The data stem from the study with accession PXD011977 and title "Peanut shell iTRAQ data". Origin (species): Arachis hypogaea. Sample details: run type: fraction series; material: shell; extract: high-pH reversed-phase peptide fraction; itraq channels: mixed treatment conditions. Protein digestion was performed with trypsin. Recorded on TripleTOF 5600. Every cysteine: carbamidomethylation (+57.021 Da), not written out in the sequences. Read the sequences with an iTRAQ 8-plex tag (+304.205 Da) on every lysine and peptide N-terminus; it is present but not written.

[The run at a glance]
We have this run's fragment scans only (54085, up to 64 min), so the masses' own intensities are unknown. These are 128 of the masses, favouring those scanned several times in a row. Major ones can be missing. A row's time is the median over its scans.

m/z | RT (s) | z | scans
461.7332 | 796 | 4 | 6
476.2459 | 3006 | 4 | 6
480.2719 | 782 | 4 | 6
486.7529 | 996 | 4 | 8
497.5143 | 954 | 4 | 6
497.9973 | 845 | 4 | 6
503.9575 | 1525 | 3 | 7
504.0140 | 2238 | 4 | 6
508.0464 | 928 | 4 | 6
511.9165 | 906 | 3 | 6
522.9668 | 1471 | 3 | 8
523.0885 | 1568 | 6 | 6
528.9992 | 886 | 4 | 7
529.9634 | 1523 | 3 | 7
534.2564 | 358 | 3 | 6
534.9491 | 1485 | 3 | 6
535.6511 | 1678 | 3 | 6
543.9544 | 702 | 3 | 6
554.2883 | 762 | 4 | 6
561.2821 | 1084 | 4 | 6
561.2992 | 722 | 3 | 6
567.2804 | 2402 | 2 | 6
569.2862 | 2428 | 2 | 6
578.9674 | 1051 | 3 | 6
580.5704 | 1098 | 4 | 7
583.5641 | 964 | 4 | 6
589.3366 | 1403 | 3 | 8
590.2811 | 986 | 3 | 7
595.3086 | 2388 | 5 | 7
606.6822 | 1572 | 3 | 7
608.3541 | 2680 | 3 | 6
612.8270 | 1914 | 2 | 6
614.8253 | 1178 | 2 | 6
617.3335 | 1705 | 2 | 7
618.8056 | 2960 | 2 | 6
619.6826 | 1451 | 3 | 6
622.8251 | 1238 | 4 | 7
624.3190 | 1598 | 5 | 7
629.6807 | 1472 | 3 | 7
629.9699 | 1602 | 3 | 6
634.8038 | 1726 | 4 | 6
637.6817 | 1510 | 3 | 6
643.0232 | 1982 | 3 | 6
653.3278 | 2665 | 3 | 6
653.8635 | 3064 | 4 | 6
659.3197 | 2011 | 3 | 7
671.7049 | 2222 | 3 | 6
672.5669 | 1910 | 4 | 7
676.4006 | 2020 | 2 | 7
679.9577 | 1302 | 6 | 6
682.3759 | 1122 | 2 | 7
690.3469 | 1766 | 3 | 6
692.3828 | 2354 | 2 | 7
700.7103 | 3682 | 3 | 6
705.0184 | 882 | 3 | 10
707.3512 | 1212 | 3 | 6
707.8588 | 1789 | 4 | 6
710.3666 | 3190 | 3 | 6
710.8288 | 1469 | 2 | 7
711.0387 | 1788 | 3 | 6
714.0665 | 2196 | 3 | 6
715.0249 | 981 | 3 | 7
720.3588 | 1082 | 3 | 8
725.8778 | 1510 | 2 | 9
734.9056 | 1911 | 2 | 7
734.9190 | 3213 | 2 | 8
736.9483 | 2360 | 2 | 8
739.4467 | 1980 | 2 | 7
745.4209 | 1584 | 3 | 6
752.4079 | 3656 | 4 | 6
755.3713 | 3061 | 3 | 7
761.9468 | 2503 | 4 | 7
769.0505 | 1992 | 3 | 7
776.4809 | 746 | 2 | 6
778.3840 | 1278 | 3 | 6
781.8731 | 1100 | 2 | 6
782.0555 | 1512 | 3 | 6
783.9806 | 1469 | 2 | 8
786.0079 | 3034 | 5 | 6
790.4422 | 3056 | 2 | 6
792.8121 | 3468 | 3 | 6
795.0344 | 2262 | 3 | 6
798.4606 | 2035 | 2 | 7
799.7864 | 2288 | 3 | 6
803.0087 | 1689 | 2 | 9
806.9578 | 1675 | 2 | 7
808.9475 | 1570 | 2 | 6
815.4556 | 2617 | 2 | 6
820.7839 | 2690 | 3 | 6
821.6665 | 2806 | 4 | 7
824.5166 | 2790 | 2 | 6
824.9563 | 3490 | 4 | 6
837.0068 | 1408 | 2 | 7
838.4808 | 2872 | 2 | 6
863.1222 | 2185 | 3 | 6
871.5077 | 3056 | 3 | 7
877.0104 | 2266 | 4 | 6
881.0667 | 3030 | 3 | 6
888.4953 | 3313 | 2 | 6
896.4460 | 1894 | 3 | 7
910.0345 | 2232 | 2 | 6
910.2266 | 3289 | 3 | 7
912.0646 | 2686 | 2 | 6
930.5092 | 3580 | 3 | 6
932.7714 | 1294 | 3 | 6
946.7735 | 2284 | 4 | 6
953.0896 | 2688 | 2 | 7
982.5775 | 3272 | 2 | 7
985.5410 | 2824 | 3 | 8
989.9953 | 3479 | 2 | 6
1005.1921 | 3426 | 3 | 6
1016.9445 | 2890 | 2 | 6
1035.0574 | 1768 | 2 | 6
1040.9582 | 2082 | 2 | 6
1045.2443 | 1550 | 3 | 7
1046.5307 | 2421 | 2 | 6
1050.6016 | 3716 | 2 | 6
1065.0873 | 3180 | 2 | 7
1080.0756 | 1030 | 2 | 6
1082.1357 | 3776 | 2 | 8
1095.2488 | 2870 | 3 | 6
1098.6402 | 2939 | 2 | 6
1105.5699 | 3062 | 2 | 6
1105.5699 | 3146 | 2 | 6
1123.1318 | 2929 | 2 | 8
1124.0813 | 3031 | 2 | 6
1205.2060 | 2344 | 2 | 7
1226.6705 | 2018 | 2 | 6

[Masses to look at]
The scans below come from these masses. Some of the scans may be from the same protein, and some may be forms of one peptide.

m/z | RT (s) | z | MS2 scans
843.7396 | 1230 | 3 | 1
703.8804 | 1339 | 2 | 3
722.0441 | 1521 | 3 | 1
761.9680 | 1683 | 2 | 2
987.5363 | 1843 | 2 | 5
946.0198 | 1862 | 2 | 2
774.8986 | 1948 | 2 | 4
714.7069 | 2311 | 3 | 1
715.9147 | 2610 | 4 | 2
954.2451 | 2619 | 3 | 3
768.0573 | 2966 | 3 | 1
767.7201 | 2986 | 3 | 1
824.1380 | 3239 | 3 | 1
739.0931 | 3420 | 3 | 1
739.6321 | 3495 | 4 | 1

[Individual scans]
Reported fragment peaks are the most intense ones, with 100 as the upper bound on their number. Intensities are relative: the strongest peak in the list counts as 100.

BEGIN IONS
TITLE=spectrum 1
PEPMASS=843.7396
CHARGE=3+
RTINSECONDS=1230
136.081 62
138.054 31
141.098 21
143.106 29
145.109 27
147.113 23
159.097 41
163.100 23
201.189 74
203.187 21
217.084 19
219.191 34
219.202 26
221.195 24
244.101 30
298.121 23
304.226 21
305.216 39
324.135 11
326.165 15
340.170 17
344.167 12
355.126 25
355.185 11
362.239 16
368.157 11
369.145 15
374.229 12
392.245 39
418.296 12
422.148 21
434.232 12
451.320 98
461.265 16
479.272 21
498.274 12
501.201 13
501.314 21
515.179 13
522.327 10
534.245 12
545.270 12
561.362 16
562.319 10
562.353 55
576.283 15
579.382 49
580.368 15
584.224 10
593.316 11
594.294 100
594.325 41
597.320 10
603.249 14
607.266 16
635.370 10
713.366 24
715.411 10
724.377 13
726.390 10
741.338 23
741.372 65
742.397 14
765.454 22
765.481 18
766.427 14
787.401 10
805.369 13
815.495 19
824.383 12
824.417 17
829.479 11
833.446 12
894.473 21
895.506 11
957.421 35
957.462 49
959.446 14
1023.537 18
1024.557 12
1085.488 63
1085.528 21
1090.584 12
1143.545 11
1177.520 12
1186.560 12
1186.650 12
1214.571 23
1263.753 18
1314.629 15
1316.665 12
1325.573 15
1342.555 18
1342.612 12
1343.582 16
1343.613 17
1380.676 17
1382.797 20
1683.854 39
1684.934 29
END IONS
Fragment assignments: 392.245 = b1, 451.320 = y1, 461.265 = b2-H2O, 479.272 = b2, 562.353 = y2-NH3, 576.283 = b3-H2O, 579.382 = y2, 594.294 = b3, 741.372 = b4, 765.454 = y3, 824.417 = b5-H2O, 957.462 = b6, 959.446 = y12-NH3++, 1023.537 = y5, 1085.488 = b7, 1325.573 = b9-NH3, 1342.612 = b9, 1343.613 = b9 isotope
Best hit: SSDFTDQQEYEEWQK picked at isotope +1 (prob. 0.95)

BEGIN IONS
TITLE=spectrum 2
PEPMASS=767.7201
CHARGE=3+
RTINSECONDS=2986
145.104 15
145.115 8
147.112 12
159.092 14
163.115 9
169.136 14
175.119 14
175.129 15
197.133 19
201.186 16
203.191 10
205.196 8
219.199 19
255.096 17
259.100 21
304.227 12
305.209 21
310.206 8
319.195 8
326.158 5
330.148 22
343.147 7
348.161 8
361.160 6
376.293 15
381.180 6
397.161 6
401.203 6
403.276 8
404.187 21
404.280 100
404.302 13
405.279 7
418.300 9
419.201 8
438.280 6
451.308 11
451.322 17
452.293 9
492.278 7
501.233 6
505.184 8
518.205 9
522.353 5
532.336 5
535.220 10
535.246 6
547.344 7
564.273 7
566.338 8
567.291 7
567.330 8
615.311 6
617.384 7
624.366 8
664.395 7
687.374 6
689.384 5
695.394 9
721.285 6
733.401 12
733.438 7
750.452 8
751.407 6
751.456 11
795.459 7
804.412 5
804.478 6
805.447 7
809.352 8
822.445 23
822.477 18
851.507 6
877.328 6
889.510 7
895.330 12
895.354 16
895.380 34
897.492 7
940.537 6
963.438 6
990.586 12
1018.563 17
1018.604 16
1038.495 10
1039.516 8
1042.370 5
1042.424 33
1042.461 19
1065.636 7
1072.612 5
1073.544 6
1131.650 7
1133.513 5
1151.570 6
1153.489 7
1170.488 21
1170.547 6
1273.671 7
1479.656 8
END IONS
Fragment assignments: 159.092 = imm W, 175.119 = y1, 361.160 = y6++, 376.293 = a1, 404.187 = y4, 404.280 = b1, 518.205 = y5-NH3, 535.220 = y5, 615.311 = internal-PYSAPV, 664.395 = b3, 822.477 = b5, 895.380 = y8, 990.586 = a7, 1018.604 = b7, 1042.424 = y9, 1131.650 = b8, 1153.489 = y10-NH3, 1170.488 = y10
Best hit: VPYSAPVIQFSSWMGGDR (prob. 0.99)

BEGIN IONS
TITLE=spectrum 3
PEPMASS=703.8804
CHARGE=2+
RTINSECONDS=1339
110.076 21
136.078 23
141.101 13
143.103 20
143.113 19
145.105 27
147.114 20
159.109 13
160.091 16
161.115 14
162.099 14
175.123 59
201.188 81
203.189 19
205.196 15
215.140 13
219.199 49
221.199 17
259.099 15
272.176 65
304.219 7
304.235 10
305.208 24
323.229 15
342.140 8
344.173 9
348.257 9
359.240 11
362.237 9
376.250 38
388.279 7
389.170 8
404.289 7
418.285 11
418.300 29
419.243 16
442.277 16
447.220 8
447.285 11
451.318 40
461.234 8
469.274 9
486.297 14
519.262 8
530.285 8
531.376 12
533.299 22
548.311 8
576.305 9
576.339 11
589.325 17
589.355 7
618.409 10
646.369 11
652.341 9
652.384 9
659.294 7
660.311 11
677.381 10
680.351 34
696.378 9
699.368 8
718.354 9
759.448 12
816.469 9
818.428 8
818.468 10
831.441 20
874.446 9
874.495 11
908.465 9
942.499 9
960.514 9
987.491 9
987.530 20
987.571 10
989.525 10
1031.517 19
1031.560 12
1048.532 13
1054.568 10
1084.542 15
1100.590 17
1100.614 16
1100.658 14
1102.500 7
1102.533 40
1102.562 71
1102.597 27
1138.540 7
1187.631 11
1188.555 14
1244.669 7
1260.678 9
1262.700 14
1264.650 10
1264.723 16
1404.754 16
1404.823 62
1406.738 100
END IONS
Fragment assignments: 348.257 = a1, 359.240 = y3, 376.250 = b1, 447.285 = b2, 576.339 = b3, 589.325 = y5, 818.468 = b5, 831.441 = y7, 942.499 = y8-H2O, 960.514 = y8, 1031.517 = y9, 1048.532 = b7
Best hit: AAELETELAR (prob. 0.90)

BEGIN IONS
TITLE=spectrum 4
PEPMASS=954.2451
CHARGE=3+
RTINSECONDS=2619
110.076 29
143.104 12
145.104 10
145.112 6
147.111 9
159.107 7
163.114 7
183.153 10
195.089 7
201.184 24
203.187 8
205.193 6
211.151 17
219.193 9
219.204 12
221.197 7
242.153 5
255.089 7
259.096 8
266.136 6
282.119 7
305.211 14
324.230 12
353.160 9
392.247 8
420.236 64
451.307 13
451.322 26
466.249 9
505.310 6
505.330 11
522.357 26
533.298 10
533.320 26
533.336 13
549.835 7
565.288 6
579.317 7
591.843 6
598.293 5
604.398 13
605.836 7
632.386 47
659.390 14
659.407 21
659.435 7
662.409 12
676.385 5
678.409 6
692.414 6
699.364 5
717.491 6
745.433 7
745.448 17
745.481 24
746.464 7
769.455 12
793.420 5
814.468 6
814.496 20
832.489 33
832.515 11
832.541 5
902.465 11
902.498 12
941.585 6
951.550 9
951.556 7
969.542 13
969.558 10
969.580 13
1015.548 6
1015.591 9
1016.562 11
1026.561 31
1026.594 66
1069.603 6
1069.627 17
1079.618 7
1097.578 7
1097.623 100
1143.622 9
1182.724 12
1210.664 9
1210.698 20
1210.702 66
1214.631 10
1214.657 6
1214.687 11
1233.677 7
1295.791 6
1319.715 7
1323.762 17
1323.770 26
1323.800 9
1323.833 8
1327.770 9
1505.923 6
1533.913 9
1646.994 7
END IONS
Fragment assignments: 195.089 = internal-HG, 282.119 = internal-SHG, 305.211 = cleaved tag, 324.230 = internal-LIP, 392.247 = a1, 420.236 = b1, 451.322 = y1, 505.330 = a2, 522.357 = y2, 533.320 = b2, 604.398 = a3, 632.386 = b3, 659.407 = y3, 662.409 = b10++, 745.481 = b4, 769.455 = y11++, 814.496 = b5-H2O, 832.515 = b5, 902.498 = y5, 951.556 = b6-H2O, 969.558 = b6, 1015.591 = y6, 1026.594 = b7, 1069.627 = a8, 1079.618 = b8-H2O, 1097.623 = b8, 1143.622 = y7, 1210.702 = b9, 1214.687 = y8, 1295.791 = a10, 1323.800 = b10, 1327.770 = y9, 1533.913 = b12, 1646.994 = b13
Best hit: DLVLSHGALIPLLAQLNEHAK (prob. 0.70); or DLVLSHGALLPLLAQLNEHAK (prob. 0.30)

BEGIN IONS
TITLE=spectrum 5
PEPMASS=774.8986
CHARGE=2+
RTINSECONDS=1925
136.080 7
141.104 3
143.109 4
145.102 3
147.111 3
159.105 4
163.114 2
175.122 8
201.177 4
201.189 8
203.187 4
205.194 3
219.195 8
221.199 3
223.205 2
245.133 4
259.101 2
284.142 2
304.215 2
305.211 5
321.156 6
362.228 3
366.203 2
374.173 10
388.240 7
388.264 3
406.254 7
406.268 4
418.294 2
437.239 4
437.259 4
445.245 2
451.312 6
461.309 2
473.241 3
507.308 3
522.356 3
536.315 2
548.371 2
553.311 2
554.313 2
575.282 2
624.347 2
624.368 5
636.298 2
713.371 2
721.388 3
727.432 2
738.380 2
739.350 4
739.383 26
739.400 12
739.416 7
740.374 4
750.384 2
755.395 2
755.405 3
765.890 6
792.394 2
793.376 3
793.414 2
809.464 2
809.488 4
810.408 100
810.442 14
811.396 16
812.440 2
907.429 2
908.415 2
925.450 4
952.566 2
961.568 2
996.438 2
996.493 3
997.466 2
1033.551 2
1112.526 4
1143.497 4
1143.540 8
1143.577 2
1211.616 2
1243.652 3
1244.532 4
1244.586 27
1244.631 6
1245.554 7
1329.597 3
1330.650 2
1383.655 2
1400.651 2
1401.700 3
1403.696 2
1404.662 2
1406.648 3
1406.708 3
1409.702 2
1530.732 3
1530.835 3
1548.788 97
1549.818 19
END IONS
Fragment assignments: 175.122 = y1, 321.156 = y2-NH3, 374.173 = internal-PFE, 406.254 = b1, 437.259 = y3, 473.241 = internal-PFEV, 624.368 = b3, 713.371 = y5, 721.388 = b4-H2O, 739.400 = b4, 765.890 = precursor-H2O++, 792.394 = y6-H2O, 793.376 = y6-NH3, 810.408 = y6, 907.429 = y7-H2O, 908.415 = y7-NH3, 925.450 = y7, 996.493 = y8, 1143.540 = y9, 1211.616 = b8
Best hit: TFADPFEVYR (prob. 0.99)

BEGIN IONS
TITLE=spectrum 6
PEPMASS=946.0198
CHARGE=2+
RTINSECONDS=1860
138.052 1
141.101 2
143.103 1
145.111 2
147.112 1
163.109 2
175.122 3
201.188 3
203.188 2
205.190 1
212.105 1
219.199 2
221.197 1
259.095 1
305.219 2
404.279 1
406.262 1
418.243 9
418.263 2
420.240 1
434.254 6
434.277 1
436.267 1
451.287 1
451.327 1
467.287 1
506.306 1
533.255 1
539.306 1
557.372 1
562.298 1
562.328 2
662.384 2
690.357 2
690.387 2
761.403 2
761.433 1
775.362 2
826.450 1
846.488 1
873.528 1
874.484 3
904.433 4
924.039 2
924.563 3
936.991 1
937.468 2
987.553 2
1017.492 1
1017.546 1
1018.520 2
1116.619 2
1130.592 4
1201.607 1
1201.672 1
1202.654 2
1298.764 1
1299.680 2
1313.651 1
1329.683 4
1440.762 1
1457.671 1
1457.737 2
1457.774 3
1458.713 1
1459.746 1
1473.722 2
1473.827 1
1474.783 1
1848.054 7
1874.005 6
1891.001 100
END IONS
Fragment assignments: 175.122 = y1, 406.262 = a1, 418.243 = y4, 434.254 = b1, 662.384 = a3, 761.403 = b4, 874.484 = b5, 904.433 = y8, 936.991 = precursor-H2O++, 1116.619 = b7, 1130.592 = y10, 1329.683 = y12, 1457.774 = y13, 1891.001 = precursor
Best hit: EQQALLELEDTAAR (prob. 0.99)

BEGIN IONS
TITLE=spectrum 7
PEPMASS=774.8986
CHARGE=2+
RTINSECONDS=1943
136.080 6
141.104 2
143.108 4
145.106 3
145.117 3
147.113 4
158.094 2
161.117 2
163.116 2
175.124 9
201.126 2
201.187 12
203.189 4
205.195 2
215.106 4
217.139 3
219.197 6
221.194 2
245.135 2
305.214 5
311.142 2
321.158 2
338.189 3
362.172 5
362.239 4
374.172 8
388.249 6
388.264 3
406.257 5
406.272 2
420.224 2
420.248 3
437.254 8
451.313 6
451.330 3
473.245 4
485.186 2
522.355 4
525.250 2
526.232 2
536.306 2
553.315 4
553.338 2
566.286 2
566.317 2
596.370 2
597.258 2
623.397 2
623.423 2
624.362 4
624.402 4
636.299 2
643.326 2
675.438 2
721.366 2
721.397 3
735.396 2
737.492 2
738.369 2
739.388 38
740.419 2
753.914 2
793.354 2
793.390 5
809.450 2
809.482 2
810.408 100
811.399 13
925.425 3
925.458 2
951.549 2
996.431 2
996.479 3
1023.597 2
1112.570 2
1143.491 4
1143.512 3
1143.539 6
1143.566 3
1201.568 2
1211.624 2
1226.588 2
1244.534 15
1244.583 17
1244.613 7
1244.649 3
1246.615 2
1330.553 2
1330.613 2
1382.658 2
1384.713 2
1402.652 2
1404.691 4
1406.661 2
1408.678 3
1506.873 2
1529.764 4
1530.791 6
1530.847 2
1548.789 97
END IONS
The same precursor as scan 5 and at about the same time. Recurring here: scan 5's b1, b3, b4, b8, y3, y6, y8 and y9.
Fragment assignments: 158.094 = y1-NH3, 305.214 = cleaved tag, 321.158 = y2-NH3, 338.189 = y2, 374.172 = internal-PFE, 406.257 = b1, 420.224 = y3-NH3, 437.254 = y3, 553.338 = b2, 566.286 = y4, 596.370 = a3, 624.362 = b3, 636.299 = internal-PFEVY, 721.397 = b4-H2O, 739.388 = b4, 793.390 = y6-NH3, 810.408 = y6, 925.425 = y7, 996.479 = y8, 1112.570 = b7, 1143.539 = y9, 1211.624 = b8, 1548.789 = precursor
Best hit: TFADPFEVYR (prob. 0.99)

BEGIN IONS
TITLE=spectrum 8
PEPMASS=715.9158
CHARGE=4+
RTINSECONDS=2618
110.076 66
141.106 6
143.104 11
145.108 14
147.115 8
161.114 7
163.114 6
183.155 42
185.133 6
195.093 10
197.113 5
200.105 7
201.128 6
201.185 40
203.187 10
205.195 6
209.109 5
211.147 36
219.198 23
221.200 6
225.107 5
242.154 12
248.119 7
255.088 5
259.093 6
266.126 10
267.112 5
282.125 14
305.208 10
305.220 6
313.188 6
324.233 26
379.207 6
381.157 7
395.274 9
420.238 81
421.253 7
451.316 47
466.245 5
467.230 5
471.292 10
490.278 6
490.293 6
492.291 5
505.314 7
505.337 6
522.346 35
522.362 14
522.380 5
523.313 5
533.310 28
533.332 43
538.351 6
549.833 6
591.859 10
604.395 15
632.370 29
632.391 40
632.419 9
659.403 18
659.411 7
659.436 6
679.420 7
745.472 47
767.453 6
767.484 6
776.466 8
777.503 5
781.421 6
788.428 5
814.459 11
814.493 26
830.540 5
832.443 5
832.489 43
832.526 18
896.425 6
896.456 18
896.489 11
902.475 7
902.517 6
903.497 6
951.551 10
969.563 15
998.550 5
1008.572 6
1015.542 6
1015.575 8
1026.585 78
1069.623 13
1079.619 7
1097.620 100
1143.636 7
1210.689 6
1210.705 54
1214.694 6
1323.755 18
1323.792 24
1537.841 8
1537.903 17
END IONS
Fragment assignments: 266.126 = internal-HGA, 313.188 = internal-LAQ, 379.207 = internal-HGAL, 420.238 = b1, 451.316 = y1, 522.362 = y2, 604.395 = a3, 632.391 = b3, 659.411 = y3, 745.472 = b4, 814.493 = y20+++, 951.551 = b6-H2O, 969.563 = b6, 998.550 = y6-NH3, 1008.572 = b7-H2O, 1015.575 = y6, 1026.585 = b7, 1069.623 = a8, 1079.619 = b8-H2O, 1097.620 = b8, 1143.636 = y7, 1210.705 = b9, 1323.792 = b10, 1537.903 = y11
Best hit: DLVLSHGALIPLLAQLNEHAK (prob. 0.70); or DLVLSHGALLPLLAQLNEHAK (prob. 0.30)

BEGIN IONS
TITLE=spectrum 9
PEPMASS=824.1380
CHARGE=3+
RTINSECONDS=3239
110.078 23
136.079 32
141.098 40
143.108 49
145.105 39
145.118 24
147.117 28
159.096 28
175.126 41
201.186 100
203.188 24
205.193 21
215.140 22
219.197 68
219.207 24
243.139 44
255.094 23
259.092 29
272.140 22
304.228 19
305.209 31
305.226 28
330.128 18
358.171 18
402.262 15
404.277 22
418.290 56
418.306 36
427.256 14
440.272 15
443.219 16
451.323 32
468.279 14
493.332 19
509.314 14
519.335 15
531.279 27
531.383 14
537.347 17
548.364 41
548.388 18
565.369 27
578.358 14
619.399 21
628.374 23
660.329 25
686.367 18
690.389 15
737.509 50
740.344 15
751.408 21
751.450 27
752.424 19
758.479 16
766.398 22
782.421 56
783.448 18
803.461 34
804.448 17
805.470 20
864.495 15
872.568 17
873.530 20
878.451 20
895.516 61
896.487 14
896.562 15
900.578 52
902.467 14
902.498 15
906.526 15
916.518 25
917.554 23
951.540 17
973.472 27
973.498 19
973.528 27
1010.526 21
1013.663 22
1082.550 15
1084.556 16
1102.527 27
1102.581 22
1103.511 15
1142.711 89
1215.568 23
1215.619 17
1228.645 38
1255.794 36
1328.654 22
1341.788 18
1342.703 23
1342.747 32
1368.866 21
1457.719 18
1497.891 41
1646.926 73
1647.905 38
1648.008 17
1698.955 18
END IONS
Fragment assignments: 272.140 = y2-NH3, 443.219 = y7-NH3++, 531.279 = y4, 619.399 = b5-H2O++, 660.329 = y5, 737.509 = b1, 872.568 = a2, 900.578 = b2, 902.467 = y7, 973.498 = y8, 1013.663 = b3, 1102.527 = y9, 1142.711 = b4, 1215.619 = y10, 1255.794 = b5, 1368.866 = b6, 1497.891 = b7
Best hit: KYIELLEAEIEELNR (prob. 0.99)

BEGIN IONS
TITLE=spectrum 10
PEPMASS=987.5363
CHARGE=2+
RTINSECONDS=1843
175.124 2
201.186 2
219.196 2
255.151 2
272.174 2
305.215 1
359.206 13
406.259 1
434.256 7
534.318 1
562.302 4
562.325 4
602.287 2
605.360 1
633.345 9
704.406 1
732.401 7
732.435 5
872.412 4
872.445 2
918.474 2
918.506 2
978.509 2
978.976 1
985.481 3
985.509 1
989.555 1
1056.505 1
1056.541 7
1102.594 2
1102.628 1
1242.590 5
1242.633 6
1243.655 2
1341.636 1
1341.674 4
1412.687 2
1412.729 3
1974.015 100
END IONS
Fragment assignments: 272.174 = y2, 305.215 = cleaved tag, 359.206 = y3, 406.259 = a1, 434.256 = b1, 534.318 = a2, 602.287 = y6, 605.360 = a3, 633.345 = b3, 872.412 = y9, 918.506 = b5, 978.509 = precursor-H2O++, 985.509 = y10, 989.555 = b6, 1056.541 = y11, 1102.628 = b7, 1242.633 = y12, 1341.674 = y13, 1412.729 = y14
Best hit: EQAVWALGNVAGDSPR (prob. 0.99)

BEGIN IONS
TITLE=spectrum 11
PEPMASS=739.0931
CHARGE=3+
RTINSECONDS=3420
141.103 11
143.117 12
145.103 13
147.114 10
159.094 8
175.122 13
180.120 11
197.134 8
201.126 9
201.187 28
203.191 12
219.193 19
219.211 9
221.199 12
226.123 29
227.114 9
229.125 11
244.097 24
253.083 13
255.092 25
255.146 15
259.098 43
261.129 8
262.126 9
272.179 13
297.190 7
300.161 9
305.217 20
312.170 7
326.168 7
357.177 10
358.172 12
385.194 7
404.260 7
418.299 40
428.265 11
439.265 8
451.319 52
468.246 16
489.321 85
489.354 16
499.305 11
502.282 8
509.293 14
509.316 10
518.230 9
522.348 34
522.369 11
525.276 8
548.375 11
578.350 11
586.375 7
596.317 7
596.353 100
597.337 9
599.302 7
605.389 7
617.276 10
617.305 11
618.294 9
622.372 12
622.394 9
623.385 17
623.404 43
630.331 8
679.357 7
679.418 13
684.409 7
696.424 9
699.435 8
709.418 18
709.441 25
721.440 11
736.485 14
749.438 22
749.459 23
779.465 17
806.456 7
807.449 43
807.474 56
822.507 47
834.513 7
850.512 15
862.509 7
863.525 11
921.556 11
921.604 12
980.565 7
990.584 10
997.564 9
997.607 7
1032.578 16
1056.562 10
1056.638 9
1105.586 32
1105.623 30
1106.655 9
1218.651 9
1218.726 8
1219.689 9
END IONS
Fragment assignments: 418.299 = b1, 451.319 = y1, 499.305 = y6++, 522.348 = y2, 586.375 = b3, 605.389 = y3-H2O, 623.404 = y3, 736.485 = y4, 749.459 = b4, 806.456 = y11-H2O++, 980.565 = y6-NH3, 990.584 = b6, 997.607 = y6, 1105.623 = b7, 1218.726 = b8
Best hit: LAPYIQDIFNITAK (prob. 0.99)

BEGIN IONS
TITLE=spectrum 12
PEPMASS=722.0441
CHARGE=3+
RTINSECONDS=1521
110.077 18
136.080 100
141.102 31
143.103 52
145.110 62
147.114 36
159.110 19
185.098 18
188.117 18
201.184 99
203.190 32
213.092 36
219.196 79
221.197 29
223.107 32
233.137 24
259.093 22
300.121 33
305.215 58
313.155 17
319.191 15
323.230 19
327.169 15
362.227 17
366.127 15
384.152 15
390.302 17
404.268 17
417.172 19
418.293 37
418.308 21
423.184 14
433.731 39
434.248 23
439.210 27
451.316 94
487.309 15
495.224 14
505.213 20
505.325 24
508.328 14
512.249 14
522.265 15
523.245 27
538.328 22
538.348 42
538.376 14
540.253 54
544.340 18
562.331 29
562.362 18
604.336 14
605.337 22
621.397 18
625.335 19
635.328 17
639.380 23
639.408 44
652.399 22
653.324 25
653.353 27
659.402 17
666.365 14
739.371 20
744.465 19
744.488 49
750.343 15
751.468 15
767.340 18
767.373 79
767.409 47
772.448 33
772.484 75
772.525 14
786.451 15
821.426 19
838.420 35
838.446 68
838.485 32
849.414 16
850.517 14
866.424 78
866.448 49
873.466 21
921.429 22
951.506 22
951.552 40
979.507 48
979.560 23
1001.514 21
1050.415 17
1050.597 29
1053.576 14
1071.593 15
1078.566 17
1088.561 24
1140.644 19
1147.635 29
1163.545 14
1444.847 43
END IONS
Fragment assignments: 390.302 = a1, 418.293 = b1, 451.316 = y1, 487.309 = b2-H2O, 505.325 = b2, 538.348 = y2, 544.340 = b3-H2O, 659.402 = b4, 744.488 = a5, 772.484 = b5, 786.451 = y4, 821.426 = y13-H2O++, 1053.576 = b8-H2O, 1071.593 = b8
Best hit: ISGPIPDSYGSFTSK (prob. 0.99)

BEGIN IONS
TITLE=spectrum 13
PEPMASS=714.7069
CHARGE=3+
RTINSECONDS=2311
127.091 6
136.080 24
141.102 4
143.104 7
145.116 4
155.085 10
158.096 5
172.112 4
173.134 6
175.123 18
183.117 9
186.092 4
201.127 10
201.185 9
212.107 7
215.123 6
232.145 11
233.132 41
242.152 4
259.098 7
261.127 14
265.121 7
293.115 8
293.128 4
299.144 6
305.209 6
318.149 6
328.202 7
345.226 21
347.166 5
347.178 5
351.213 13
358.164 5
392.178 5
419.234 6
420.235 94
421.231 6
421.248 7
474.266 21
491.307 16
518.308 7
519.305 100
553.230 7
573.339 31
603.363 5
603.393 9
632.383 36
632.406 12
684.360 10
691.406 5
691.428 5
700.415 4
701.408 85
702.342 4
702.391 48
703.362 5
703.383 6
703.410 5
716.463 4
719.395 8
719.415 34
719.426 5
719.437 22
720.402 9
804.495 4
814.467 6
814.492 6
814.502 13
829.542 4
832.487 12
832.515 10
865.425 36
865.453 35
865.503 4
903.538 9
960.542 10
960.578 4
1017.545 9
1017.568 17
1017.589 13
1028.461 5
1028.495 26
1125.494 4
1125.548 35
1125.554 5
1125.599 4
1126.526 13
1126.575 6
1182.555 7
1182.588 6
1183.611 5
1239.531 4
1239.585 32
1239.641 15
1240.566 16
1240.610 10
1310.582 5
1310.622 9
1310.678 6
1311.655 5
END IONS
Fragment assignments: 242.152 = internal-LAG, 293.115 = internal-YE, 328.202 = y3-NH3, 345.226 = y3, 358.164 = internal-EVE, 392.178 = internal-YEV, 420.235 = b1, 474.266 = y4, 491.307 = a2, 519.305 = b2, 553.230 = internal-PYYE, 573.339 = y5, 632.383 = b3, 684.360 = y6-H2O, 691.428 = a4, 701.408 = b4-H2O, 702.391 = y6, 703.362 = y13-H2O++, 719.426 = b4, 814.502 = b5-H2O, 832.515 = b5, 865.453 = y7, 903.538 = b6, 960.578 = b7, 1017.589 = b8, 1028.495 = y8, 1125.554 = y9, 1182.588 = y10, 1239.585 = y11, 1310.622 = y12
Best hit: DVISLAGGPYYEVELGR (prob. 0.99)

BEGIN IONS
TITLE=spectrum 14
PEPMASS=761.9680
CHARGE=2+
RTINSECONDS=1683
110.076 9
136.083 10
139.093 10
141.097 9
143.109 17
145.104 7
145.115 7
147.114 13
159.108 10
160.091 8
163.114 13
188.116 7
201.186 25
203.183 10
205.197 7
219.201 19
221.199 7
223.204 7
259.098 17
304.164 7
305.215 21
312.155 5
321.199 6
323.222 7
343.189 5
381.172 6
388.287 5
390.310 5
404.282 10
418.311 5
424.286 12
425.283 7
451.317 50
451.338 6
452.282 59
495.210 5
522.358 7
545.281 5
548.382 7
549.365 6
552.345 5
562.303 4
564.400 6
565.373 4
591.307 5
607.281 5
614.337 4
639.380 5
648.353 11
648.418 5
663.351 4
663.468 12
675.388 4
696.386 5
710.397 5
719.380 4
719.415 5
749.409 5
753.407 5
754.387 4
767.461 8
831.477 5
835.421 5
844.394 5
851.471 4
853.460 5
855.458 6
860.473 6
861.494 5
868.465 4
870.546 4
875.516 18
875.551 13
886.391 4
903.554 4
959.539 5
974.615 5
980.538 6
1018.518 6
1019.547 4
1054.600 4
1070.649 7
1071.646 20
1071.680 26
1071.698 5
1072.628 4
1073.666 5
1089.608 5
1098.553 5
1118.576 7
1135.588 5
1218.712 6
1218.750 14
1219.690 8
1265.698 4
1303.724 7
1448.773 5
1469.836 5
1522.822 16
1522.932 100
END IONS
Fragment assignments: 312.155 = internal-VPD, 424.286 = a1, 451.317 = y1, 452.282 = b1, 564.400 = y2, 663.468 = y3, 860.473 = b5, 875.551 = y5, 959.539 = b6, 974.615 = y6, 1071.680 = y7, 1072.628 = b7, 1522.932 = precursor
Best hit: FPVPDVIK (prob. 0.95)

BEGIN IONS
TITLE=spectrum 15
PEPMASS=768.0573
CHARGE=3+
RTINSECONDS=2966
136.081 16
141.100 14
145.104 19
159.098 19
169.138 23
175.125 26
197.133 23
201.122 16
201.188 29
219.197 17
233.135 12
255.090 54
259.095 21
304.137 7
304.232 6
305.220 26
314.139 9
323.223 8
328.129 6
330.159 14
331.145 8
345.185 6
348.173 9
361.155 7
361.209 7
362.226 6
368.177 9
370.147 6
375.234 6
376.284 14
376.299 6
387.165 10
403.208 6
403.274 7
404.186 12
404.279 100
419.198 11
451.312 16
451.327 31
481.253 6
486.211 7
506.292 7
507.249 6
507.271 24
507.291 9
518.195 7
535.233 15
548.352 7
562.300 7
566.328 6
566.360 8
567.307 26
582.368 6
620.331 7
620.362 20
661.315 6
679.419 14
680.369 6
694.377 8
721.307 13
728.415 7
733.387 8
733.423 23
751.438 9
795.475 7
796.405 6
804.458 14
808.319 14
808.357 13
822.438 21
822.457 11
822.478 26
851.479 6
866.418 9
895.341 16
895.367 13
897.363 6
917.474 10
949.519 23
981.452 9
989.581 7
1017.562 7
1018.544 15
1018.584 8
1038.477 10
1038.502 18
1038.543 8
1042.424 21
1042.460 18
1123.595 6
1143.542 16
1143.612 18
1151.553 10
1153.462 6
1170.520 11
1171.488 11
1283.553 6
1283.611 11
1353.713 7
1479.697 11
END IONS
Fragment assignments: 361.155 = y6++, 376.284 = a1, 387.165 = y4-NH3, 404.186 = y4, 404.279 = b1, 518.195 = y5-NH3, 535.233 = y5, 721.307 = y6, 733.423 = b4-H2O, 751.438 = b4, 804.458 = b5-H2O, 822.457 = b5, 895.367 = y8, 1018.584 = b7, 1042.424 = y9, 1153.462 = y10-NH3, 1479.697 = y13
Best hit: VPYSAPVIQFSSWMGGDR picked at isotope +1 (prob. 0.90); or VPYSAPVIQ(+0.98)FSSWMGGDR (prob. 0.05)

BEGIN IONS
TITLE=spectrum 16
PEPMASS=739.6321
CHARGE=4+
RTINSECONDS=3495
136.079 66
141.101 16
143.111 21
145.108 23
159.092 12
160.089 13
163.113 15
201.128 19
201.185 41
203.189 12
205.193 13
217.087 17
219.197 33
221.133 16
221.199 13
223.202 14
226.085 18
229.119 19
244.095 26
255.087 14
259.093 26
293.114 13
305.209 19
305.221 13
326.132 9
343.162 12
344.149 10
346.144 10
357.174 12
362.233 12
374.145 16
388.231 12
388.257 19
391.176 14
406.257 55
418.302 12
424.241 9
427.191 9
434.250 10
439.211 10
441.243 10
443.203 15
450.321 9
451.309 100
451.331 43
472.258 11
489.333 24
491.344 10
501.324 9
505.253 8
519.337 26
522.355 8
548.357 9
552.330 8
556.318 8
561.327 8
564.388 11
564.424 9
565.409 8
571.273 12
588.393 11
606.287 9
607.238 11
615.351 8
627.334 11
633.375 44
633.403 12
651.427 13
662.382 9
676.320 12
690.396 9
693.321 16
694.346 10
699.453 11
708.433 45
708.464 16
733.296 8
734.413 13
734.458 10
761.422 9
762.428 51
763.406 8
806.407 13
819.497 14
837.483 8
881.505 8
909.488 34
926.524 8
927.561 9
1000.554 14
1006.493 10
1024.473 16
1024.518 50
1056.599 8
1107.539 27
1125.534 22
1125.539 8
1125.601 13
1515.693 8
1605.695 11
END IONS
Fragment assignments: 305.209 = cleaved tag, 357.174 = internal-INE, 406.257 = b1, 451.309 = y1, 491.344 = a2, 501.324 = b2-H2O, 519.337 = b2, 564.388 = y2, 633.375 = b3, 651.427 = y3, 662.382 = y9-H2O++, 708.464 = y4, 762.428 = b4, 819.497 = y5-H2O, 837.483 = y5, 909.488 = b5, 1000.554 = y6, 1006.493 = b6-H2O, 1024.518 = b6, 1107.539 = b7-H2O, 1125.539 = b7, 1515.693 = b10
Best hit: TINEFDTFQDVLDIYEGSLK (prob. 0.99)

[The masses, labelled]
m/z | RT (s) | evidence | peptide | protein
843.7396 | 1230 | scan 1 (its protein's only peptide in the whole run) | SSDFTDQQEYEEWQK picked at isotope +1 | MHD1 domain-containing protein (A0A445B4M7) (rests on one peptide)
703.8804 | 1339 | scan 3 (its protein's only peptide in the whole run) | AAELETELAR | Uncharacterized protein (A0A445B7G9) (rests on one peptide)
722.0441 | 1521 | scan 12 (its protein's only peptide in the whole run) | ISGPIPDSYGSFTSK | Leucine-rich repeat-containing N-terminal plant-type domain-containing protein (A0A445DMD2) (rests on one peptide)
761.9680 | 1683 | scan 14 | FPVPDVIK | Lipoxygenase (A0A445BFL9)
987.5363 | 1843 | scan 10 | EQAVWALGNVAGDSPR | IBB domain-containing protein (A0A445BKU3)
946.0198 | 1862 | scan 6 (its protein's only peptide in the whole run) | EQQALLELEDTAAR | Lon N-terminal domain-containing protein (A0A445CC62) (rests on one peptide)
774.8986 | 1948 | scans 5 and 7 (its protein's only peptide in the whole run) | TFADPFEVYR | anthranilate synthase (A0A444XUC6) (rests on one peptide)
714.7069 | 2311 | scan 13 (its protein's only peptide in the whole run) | DVISLAGGPYYEVELGR | Peroxidase (A0A444ZAI4) (rests on one peptide)
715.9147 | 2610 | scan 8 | DLVLSHGALIPLLAQLNEHAK (I or L uncertain) | IBB domain-containing protein (A0A445BKU3)
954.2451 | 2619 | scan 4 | DLVLSHGALIPLLAQLNEHAK (I or L uncertain) | IBB domain-containing protein (A0A445BKU3)
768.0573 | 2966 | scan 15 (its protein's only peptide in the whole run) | VPYSAPVIQFSSWMGGDR picked at isotope +1 | PEPC3 (rests on one peptide)
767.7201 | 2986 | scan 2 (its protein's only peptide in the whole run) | VPYSAPVIQFSSWMGGDR | PEPC3 (rests on one peptide)
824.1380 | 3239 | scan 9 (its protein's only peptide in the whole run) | KYIELLEAEIEELNR | DUF760 domain-containing protein (A0A445BRM7) (rests on one peptide)
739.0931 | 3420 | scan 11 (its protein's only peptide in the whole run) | LAPYIQDIFNITAK | Importin N-terminal domain-containing protein (A0A444ZZX6) (rests on one peptide)
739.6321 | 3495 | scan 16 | TINEFDTFQDVLDIYEGSLK | Lipoxygenase (A0A445BFL9)

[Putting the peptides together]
- Scans 4, 8 and 10: 2 peptides of IBB domain-containing protein (Ahy_A09g044801, A0A445BKU3). These scans cover residues 178-193 and 196-216 of its 1183 residues.
- Scans 14 and 16: 2 peptides of Lipoxygenase (Ahy_A09g042344, A0A445BFL9). These scans cover residues 300-319 and 352-359 of its 871 residues.